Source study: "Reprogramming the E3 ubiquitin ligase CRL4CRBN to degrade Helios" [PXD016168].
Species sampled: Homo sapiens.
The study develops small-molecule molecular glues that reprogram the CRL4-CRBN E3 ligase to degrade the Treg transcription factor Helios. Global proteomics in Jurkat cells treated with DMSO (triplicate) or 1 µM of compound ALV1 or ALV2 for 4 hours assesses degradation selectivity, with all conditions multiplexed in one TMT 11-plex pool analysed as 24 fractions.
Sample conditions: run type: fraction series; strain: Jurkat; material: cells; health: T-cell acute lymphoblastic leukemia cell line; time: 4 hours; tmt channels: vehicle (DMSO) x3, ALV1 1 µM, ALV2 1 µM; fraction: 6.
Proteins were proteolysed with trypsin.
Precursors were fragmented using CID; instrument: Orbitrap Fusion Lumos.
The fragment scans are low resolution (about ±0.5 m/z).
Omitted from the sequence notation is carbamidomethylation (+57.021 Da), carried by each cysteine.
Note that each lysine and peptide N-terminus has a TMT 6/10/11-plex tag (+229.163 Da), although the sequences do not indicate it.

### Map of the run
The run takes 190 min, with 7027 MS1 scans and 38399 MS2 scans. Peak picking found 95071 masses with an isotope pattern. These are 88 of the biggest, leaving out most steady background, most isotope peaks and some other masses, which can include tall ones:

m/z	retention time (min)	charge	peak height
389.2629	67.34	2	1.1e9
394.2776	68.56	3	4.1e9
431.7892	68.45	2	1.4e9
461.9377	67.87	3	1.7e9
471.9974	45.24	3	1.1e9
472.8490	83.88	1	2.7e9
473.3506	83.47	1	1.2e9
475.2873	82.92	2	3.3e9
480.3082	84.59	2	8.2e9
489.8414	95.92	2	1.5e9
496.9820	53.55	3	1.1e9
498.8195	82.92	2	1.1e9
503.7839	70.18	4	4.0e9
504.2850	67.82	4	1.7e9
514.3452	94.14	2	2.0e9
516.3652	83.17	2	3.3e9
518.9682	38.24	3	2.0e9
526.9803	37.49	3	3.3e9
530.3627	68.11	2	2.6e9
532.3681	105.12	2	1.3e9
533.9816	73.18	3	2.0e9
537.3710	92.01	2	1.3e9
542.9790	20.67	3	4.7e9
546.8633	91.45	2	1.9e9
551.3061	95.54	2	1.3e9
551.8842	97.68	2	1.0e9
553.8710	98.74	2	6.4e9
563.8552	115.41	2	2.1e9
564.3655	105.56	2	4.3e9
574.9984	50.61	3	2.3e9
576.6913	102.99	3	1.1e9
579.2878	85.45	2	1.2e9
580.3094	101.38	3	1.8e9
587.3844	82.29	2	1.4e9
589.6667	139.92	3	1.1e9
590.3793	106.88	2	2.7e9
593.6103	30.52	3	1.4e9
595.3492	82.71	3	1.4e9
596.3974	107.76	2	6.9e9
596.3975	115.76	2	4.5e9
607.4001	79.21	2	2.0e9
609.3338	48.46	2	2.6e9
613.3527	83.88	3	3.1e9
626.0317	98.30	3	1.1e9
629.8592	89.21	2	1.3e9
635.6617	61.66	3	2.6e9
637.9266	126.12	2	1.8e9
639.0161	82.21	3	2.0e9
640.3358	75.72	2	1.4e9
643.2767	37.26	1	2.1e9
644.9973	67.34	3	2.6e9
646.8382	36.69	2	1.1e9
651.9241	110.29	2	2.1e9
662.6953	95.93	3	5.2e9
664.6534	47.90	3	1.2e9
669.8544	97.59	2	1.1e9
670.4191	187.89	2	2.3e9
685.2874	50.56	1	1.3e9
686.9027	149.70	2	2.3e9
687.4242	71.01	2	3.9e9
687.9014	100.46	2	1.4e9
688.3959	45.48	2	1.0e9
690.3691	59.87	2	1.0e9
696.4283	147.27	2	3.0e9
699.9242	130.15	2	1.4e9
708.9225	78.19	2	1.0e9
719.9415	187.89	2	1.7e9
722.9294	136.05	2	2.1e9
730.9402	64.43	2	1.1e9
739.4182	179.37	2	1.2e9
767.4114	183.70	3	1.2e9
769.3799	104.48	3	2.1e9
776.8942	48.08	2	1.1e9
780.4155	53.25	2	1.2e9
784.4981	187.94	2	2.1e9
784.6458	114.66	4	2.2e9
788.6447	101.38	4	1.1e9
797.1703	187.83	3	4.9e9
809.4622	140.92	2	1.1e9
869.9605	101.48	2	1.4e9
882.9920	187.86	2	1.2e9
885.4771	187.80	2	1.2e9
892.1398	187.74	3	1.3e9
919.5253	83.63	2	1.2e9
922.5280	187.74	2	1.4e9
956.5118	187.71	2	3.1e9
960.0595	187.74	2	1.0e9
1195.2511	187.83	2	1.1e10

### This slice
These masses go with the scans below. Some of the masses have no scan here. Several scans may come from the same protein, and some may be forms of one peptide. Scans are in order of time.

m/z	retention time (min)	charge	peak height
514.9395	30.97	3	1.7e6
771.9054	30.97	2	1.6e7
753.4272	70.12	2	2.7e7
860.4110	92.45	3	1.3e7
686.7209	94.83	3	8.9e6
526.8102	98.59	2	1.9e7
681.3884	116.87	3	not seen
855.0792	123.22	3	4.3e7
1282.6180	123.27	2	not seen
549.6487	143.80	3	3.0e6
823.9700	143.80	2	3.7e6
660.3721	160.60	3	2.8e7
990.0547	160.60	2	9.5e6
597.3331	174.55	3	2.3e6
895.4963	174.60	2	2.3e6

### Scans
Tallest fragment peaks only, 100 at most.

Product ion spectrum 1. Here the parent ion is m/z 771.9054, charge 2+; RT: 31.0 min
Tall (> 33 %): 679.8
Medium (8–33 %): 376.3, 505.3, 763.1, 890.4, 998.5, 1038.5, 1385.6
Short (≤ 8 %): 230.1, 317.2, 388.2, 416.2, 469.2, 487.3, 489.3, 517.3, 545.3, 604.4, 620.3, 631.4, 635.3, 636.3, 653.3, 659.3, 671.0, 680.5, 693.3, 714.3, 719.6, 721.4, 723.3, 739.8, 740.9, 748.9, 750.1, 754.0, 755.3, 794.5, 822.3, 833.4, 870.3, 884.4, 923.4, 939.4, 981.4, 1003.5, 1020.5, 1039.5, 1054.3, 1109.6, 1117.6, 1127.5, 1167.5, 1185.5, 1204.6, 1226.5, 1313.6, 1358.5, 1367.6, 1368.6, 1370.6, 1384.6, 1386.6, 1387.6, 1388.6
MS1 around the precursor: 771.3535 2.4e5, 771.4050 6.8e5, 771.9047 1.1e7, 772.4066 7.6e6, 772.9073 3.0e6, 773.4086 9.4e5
Possible peptides:
  SVENYTDEK: 0.99
Source protein: Protein bicaudal D homolog 1 (BICD1, Q96G01)
Matched peaks:
317.2  b1
376.3  y1
388.2  a2
416.2  b2
487.3  y2-18
505.3  y2
517.3  a3
545.3  b3
620.3  y3
659.3  b4
721.4  y4
763.1  parent-18^2
822.3  b5
884.4  y5
923.4  b6
998.5  y6
1020.5  b7-18
1038.5  b7
1039.5  b7 M+1
1127.5  y7
1167.5  b8
1226.5  y8

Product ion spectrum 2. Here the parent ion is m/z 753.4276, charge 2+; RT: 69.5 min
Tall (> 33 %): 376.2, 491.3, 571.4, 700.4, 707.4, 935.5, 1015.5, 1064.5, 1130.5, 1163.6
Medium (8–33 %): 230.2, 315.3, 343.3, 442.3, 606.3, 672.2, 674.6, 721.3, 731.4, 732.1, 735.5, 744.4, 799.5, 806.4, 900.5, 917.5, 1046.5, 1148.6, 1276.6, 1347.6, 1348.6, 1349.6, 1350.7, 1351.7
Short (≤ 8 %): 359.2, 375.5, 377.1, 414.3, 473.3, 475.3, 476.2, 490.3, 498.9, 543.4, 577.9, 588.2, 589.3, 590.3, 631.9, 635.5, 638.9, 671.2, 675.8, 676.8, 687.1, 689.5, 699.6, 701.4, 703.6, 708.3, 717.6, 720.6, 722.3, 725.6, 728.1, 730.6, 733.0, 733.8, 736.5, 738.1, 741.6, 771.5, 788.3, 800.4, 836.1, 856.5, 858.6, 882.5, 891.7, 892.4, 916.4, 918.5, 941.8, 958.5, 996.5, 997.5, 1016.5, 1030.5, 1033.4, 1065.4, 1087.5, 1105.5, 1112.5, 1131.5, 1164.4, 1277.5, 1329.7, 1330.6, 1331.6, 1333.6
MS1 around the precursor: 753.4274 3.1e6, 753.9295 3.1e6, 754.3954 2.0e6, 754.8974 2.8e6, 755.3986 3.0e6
Possible peptides:
  LVEEVTDDK: 0.99
Source protein: Guanosine-3',5'-bis(diphosphate) 3'-pyrophosphohydrolase MESH1 (HDDC3, Q8N4P3)
Matched peaks:
315.3  a1
343.3  b1
376.2  y1
377.1  y1 M+1
414.3  a2
442.3  b2
473.3  y2-18
491.3  y2
543.4  a3
571.4  b3
606.3  y3
700.4  b4
701.4  b4 M+1
707.4  y4
708.3  y4 M+1
744.4  parent-18^2
771.5  a5
788.3  y5-18
799.5  b5
800.4  b5 M+1
806.4  y5
882.5  b6-18
900.5  b6
917.5  y6-18
935.5  y6
997.5  b7-18
1015.5  b7
1016.5  b7 M+1
1046.5  y7-18
1064.5  y7
1065.4  y7 M+1
1112.5  b8-18
1130.5  b8
1131.5  b8 M+1
1163.6  y8
1164.4  y8 M+1

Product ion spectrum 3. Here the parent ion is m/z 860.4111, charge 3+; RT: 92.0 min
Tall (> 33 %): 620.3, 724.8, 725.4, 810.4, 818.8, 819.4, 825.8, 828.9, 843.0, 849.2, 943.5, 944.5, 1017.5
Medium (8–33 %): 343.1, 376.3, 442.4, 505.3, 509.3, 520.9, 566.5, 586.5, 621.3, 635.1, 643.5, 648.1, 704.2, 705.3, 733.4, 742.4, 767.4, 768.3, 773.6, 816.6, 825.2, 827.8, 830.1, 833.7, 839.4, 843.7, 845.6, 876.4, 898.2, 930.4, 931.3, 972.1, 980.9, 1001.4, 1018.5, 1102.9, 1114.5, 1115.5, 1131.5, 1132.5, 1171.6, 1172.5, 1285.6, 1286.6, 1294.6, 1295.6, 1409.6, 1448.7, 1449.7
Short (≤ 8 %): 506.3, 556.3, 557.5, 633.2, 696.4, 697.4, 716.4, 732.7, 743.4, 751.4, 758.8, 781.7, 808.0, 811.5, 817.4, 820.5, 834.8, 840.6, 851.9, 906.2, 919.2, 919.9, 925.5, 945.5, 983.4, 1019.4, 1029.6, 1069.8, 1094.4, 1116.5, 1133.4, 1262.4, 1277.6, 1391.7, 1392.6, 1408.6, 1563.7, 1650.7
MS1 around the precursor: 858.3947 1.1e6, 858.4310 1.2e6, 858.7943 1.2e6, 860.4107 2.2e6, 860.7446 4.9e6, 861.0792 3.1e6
Possible peptides:
  LVGGGESNPMNYNSYM[Oxidation]DEK: 0.99
Source protein: Friend leukemia integration 1 transcription factor (FLI1, Q01543)
Matched peaks:
343.1  b1
376.3  y1
442.4  b2
505.3  y2
509.3  y6^2
520.9  b9^2
556.3  b4
566.5  y7^2
586.5  b10^2
620.3  y3
621.3  y3 M+1
643.5  b11^2
724.8  b12^2
742.4  b6
743.4  b6 M+1
767.4  y4
768.3  y4 M+1
816.6  b14-18^2
818.8  y11^2
825.8  b14^2
876.4  y12^2
919.9  y13^2
925.5  b8-18
930.4  y5
943.5  b8
944.5  b8 M+1
1017.5  y6
1018.5  y6 M+1
1102.9  b18^2
1114.5  y7-17
1131.5  y7
1132.5  y7 M+1
1171.6  b10
1277.6  y8-17
1285.6  b11
1294.6  y8
1408.6  y9
1448.7  b12

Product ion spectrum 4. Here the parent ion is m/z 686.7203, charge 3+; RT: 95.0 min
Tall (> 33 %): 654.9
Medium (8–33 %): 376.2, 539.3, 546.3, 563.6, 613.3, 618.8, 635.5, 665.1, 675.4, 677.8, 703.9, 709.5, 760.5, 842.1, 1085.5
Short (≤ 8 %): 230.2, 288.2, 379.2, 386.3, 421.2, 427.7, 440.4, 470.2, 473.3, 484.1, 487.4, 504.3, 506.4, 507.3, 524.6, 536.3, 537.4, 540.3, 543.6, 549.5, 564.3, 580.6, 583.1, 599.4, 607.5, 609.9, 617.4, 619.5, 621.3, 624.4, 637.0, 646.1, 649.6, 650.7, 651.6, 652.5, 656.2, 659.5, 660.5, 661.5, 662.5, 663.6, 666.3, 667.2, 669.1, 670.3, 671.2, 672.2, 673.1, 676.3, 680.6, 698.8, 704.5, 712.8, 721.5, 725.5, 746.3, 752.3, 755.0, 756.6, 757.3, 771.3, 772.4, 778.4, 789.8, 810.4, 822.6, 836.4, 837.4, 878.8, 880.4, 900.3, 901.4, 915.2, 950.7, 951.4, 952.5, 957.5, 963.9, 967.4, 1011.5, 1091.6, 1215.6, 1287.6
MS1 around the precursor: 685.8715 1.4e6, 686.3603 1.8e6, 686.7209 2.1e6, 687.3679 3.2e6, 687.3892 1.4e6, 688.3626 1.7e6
Possible peptides:
  HM[Oxidation]DQPLPTAIGLYK: 0.99
Source protein: DNA repair protein complementing XP-C cells (XPC, Q01831)
Matched peaks:
376.2  y1
539.3  y2
540.3  y2 M+1
546.3  y8^2
618.8  b9^2
635.5  y3-17
651.6  y10^2
652.5  y3
675.4  b10^2
703.9  b11^2
709.5  y4
757.3  b4
760.5  b12^2
822.6  y5
836.4  b5-18
842.1  b13^2
967.4  b6
1091.6  y8

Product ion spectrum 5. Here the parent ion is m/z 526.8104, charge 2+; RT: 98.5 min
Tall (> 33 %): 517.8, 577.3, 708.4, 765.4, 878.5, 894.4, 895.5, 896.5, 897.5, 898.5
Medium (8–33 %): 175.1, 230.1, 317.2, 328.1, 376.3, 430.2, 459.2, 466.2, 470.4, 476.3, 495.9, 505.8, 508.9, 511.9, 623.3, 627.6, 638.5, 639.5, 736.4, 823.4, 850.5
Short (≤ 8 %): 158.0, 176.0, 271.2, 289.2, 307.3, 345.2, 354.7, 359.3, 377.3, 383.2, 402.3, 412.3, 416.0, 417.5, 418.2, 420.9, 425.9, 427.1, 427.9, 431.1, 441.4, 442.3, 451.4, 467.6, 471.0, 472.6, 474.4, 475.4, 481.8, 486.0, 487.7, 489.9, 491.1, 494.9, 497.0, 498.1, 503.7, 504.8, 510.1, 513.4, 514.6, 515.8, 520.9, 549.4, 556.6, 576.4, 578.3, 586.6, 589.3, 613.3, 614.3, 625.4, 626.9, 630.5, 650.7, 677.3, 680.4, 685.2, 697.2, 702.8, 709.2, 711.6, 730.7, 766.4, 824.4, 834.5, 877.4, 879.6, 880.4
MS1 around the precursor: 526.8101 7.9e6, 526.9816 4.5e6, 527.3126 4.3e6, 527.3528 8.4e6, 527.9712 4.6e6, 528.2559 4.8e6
Possible peptides:
  SIFMGLR: 0.99
Source protein: Transcription factor RFX3 (RFX3, P48380)
Matched peaks:
158.0  y1-17
175.1  y1
271.2  y2-17
289.2  a1
317.2  b1
328.1  y3-17
345.2  y3
402.3  a2
412.3  b2-18
430.2  b2
431.1  b2 M+1
459.2  y4-17
476.3  y4
517.8  parent-18^2
549.4  a3
577.3  b3
578.3  b3 M+1
623.3  y5
708.4  b4
736.4  y6
765.4  b5
766.4  b5 M+1
850.5  a6
878.5  b6
879.6  b6 M+1

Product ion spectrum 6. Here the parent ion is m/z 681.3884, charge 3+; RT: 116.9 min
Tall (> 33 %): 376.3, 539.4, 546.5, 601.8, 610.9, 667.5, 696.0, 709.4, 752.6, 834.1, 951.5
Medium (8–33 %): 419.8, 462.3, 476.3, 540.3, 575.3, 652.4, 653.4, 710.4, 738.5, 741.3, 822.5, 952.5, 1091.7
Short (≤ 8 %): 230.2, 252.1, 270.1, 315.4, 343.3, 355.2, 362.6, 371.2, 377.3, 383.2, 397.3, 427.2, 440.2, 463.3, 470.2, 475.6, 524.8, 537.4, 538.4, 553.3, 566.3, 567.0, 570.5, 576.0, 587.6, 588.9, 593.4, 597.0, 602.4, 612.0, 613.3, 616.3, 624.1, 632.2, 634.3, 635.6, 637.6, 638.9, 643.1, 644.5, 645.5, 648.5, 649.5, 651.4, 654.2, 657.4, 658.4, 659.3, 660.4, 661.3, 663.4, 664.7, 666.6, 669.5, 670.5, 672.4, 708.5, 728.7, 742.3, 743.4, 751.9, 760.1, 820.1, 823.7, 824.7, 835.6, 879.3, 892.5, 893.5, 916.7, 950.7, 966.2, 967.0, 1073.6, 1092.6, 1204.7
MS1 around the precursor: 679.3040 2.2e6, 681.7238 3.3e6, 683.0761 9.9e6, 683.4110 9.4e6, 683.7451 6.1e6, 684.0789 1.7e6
Relative to scan 4, this peptide measures about 16.00 Da lighter. The peaks in common include scan 4's y1, y2, y3, y4, y5, y8, y8^2 and y10^2. Shifted by that mass, divided by the ion's charge: scan 4's b4 to 741.3, b6 to 951.5, b9^2 to 610.9, b10^2 to 667.5, b11^2 to 696.0.
Possible peptides:
  HMDQPLPTAIGLYK: 0.99
Source protein: DNA repair protein complementing XP-C cells (XPC, Q01831)
Matched peaks:
376.3  y1
377.3  y1 M+1
419.8  b5^2
470.2  a2
476.3  b6^2
524.8  b7^2
539.4  y2
540.3  y2 M+1
546.5  y8^2
575.3  b8^2
601.8  b9-18^2
610.9  b9^2
613.3  b3
651.4  y10^2
652.4  y3
667.5  b10^2
696.0  b11^2
709.4  y4
710.4  y4 M+1
741.3  b4
742.3  b4 M+1
752.6  b12^2
822.5  y5
823.7  y5 M+1
834.1  b13^2
893.5  y6
951.5  b6
952.5  b6 M+1
1091.7  y8
1092.6  y8 M+1
1204.7  y9

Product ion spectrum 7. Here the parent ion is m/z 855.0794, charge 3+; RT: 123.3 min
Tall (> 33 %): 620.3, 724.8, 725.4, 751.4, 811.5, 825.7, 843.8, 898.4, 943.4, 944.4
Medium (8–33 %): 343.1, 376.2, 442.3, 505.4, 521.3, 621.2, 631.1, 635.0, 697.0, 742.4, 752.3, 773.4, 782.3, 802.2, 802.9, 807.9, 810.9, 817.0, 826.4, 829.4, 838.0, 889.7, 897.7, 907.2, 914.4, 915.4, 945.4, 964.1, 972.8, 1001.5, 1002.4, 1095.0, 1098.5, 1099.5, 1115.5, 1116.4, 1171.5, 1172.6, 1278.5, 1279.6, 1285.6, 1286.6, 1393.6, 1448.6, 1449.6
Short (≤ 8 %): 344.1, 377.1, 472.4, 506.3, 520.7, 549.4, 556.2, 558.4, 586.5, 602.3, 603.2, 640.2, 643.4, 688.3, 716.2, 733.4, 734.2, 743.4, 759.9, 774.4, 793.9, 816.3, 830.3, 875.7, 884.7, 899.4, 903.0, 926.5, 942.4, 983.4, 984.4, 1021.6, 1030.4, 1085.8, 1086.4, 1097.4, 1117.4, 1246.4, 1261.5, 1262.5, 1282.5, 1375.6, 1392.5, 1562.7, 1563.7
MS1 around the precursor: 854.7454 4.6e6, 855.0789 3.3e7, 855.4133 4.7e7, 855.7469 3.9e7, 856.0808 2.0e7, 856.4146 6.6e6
Against scan 3, this peptide measures about 16.00 Da lighter. Recurring here: that scan's b11, b11^2, b12, b12^2, b14^2, y1, y2 and y3. Moved by the same mass, divided by the ion's charge: that scan's b18^2 to 1095.0, y4 to 751.4, y5 to 914.4, y6 to 1001.5, y7 to 1115.5.
Possible peptides:
  LVGGGESNPMNYNSYMDEK: 0.99
Source protein: Friend leukemia integration 1 transcription factor (FLI1, Q01543)
Matched peaks:
343.1  b1
376.2  y1
377.1  y1 M+1
442.3  b2
505.4  y2
506.3  y2 M+1
521.3  b9^2
556.2  b4
558.4  y7^2
586.5  b10^2
602.3  y3-18
620.3  y3
621.2  y3 M+1
643.4  b11^2
697.0  y9^2
724.8  b12^2
733.4  y4-18
734.2  y4-18 M+1
742.4  b6
743.4  b6 M+1
751.4  y4
752.3  y4 M+1
782.3  b13^2
810.9  y11^2
825.7  b14^2
829.4  b7
907.2  b15^2
914.4  y5
915.4  y5 M+1
926.5  b8-17
943.4  b8
944.4  b8 M+1
972.8  b16^2
983.4  y6-18
1001.5  y6
1002.4  y6 M+1
1095.0  b18^2
1097.4  y7-18
1098.5  y7-17
1099.5  y7-17 M+1
1115.5  y7
1171.5  b10
1278.5  y8
1279.6  y8 M+1
1285.6  b11
1375.6  y9-17
1392.5  y9
1448.6  b12
1449.6  b12 M+1
1562.7  b13
1563.7  b13 M+1

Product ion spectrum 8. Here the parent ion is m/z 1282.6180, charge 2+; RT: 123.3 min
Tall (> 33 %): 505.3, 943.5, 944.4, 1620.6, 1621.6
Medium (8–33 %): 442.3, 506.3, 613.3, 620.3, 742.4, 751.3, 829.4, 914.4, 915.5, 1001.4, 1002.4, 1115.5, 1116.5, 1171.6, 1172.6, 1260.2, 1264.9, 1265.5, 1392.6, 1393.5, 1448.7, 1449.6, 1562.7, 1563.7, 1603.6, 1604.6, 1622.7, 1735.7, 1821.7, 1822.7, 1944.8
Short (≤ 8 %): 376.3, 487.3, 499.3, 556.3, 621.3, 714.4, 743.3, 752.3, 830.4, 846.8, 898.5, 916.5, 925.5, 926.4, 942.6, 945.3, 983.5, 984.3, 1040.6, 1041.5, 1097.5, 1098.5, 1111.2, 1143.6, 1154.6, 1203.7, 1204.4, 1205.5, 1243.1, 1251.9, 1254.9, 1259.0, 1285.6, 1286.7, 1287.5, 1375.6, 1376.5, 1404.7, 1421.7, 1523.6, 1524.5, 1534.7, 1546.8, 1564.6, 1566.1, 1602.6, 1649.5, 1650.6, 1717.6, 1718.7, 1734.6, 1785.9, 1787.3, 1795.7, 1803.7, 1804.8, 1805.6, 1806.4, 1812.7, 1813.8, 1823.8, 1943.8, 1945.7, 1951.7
Possible peptides:
  LVGGGESNPMNYNSYMDEK with an M+1 precursor: 0.80
  LVGGGESNPMNYN[Deamidated]SYMDEK: 0.10
  LVGGGESN[Deamidated]PMNYNSYMDEK: 0.05
A deamidated peptide is hard to tell from a heavier isotope of the unmodified one.
Source protein: Friend leukemia integration 1 transcription factor (FLI1, Q01543)
Matched peaks, taking the likeliest candidate:
376.3  y1
442.3  b2
487.3  y2-18
499.3  b3
505.3  y2
506.3  y2 M+1
556.3  b4
613.3  b5
620.3  y3
714.4  a6
742.4  b6
743.3  b6 M+1
751.3  y4
752.3  y4 M+1
829.4  b7
830.4  b7 M+1
914.4  y5
925.5  b8-18
926.4  b8-17
943.5  b8
944.4  b8 M+1
1001.4  y6
1002.4  y6 M+1
1040.6  b9
1041.5  b9 M+1
1097.5  y7-18
1098.5  y7-17
1115.5  y7
1116.5  y7 M+1
1143.6  a10
1154.6  b10-17
1171.6  b10
1172.6  b10 M+1
1285.6  b11
1375.6  y9-17
1392.6  y9
1393.5  y9 M+1
1448.7  b12
1523.6  y10
1562.7  b13
1602.6  y11-18
1603.6  y11-17
1604.6  y11-17 M+1
1620.6  y11
1717.6  y12-17
1803.7  y13-18
1804.8  y13-17
1805.6  y13-17 M+1
1812.7  b15
1821.7  y13
1943.8  b16

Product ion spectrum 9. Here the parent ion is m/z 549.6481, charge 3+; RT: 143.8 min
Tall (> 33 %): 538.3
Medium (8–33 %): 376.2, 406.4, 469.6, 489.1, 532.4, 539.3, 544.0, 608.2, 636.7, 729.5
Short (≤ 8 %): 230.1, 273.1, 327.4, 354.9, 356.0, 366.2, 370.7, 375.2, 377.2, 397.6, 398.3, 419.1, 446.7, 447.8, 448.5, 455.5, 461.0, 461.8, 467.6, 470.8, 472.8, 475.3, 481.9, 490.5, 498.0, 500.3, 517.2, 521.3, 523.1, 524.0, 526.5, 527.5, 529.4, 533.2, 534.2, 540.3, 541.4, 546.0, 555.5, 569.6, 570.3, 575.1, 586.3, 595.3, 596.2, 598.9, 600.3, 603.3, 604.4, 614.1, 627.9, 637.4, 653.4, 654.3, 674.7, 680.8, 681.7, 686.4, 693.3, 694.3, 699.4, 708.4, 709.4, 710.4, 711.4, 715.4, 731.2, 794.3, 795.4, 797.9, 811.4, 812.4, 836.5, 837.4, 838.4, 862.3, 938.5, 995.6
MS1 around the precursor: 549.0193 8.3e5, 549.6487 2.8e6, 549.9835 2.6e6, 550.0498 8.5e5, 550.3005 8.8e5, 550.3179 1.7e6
Possible peptides:
  FAFLQTGNYK: 0.99
Source protein: Leucine-rich PPR motif-containing protein, mitochondrial (LRPPRC, P42704)
Matched peaks:
376.2  y1
406.4  y5^2
469.6  b6^2
539.3  y2
540.3  y2 M+1
544.0  parent-18^3
595.3  b3
600.3  y8^2
636.7  b9^2
653.4  y3
693.3  y4-17
708.4  b4
710.4  y4
811.4  y5
836.5  b5

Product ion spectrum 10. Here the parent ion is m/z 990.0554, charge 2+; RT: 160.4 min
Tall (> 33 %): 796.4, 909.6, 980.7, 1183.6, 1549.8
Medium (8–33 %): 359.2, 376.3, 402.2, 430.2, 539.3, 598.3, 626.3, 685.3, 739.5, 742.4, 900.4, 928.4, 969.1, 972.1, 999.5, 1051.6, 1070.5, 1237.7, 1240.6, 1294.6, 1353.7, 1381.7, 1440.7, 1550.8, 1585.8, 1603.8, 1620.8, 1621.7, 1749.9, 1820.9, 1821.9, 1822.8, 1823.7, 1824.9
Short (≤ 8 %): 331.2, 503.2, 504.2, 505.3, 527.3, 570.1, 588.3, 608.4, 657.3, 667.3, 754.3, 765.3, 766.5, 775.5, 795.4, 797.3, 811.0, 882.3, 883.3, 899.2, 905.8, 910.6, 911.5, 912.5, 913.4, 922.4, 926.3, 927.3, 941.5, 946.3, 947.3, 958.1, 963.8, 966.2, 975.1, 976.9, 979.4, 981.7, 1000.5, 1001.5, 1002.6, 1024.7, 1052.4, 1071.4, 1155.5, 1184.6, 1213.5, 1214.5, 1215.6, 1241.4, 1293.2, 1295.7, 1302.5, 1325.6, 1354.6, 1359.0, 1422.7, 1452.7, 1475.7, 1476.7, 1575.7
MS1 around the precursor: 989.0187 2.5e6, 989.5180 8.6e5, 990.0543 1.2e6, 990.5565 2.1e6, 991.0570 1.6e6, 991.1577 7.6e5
Possible peptides:
  EAPASGWAALGLSYK: 0.99
Source protein: Gamma-tubulin complex component 4 (TUBGCP4, Q9UGJ1)
Matched peaks:
331.2  a1
359.2  b1
376.3  y1
402.2  a2
430.2  b2
527.3  b3
539.3  y2
598.3  b4
608.4  y3-18
626.3  y3
657.3  a5
667.3  b5-18
685.3  b5
739.5  y4
742.4  b6
775.5  y13^2
796.4  y5
797.3  y5 M+1
811.0  y14^2
900.4  a7
909.6  y6
928.4  b7
999.5  b8
1000.5  b8 M+1
1051.6  y8
1070.5  b9
1071.4  b9 M+1
1183.6  b10
1184.6  b10 M+1
1237.7  y9
1240.6  b11
1241.4  b11 M+1
1294.6  y10
1295.7  y10 M+1
1353.7  b12
1354.6  b12 M+1
1381.7  y11
1422.7  b13-18
1440.7  b13
1452.7  y12
1549.8  y13
1550.8  y13 M+1
1585.8  b14-18
1603.8  b14
1620.8  y14
1621.7  y14 M+1

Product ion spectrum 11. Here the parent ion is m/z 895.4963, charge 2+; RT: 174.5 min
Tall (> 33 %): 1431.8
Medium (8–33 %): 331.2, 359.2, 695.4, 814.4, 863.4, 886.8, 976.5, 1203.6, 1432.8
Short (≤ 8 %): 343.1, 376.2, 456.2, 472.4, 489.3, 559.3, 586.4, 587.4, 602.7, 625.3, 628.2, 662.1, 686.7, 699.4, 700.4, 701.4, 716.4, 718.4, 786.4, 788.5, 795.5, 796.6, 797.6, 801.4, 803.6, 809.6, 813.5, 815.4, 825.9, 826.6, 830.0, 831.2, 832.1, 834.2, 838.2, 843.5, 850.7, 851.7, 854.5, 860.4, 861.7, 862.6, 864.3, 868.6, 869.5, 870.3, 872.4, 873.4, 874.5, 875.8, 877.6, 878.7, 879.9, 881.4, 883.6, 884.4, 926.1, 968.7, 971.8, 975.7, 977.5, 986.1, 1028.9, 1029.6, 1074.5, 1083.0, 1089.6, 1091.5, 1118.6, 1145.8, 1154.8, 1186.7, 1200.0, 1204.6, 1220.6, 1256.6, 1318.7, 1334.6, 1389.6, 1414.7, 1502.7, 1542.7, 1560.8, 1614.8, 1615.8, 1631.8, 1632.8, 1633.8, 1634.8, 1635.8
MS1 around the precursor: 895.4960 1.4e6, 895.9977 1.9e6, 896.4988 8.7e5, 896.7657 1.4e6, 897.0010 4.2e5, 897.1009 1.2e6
Possible peptides:
  EPMNIYNLNAIIR: 0.99
Source protein: Protein bicaudal D homolog 1 (BICD1, Q96G01)
Matched peaks:
331.2  a1
359.2  b1
586.4  y5
699.4  y6
700.4  y6 M+1
701.4  b4
716.4  y12^2
786.4  a5
813.5  y7
814.4  b5
815.4  b5 M+1
886.8  parent-18^2
976.5  y8
977.5  b6
1089.6  y9
1091.5  b7
1203.6  y10
1204.6  b8
1318.7  b9
1334.6  y11
1389.6  b10
1414.7  y12-17
1431.8  y12
1432.8  y12 M+1
1502.7  b11
1615.8  b12

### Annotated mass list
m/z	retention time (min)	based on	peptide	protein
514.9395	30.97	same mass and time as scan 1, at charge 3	SVENYTDEK	BICD1
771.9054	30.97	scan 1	SVENYTDEK	BICD1
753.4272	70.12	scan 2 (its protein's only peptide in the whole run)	LVEEVTDDK	HDDC3 (rests on one peptide)
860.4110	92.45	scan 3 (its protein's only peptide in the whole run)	LVGGGESNPMNYNSYM[Oxidation]DEK	FLI1 (rests on one peptide)
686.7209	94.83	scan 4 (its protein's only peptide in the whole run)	HM[Oxidation]DQPLPTAIGLYK	XPC (rests on one peptide)
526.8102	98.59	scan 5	SIFMGLR	RFX3
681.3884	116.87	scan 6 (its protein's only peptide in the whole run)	HMDQPLPTAIGLYK	XPC (rests on one peptide)
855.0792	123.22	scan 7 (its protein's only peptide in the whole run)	LVGGGESNPMNYNSYMDEK	FLI1 (rests on one peptide)
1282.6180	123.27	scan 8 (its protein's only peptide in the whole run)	LVGGGESNPMNYNSYMDEK with an M+1 precursor (uncertain)	FLI1 (rests on one peptide)
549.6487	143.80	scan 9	FAFLQTGNYK	LRPPRC
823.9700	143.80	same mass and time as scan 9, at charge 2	FAFLQTGNYK	LRPPRC
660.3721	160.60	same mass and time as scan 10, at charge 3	EAPASGWAALGLSYK	TUBGCP4
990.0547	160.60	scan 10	EAPASGWAALGLSYK	TUBGCP4
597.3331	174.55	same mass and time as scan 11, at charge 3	EPMNIYNLNAIIR	BICD1
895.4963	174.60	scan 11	EPMNIYNLNAIIR	BICD1

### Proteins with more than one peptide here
- Scans 1 and 11: 2 peptides of Protein bicaudal D homolog 1 (BICD1, Q96G01). These scans cover residues 444-452 and 621-633 of its 975 residues.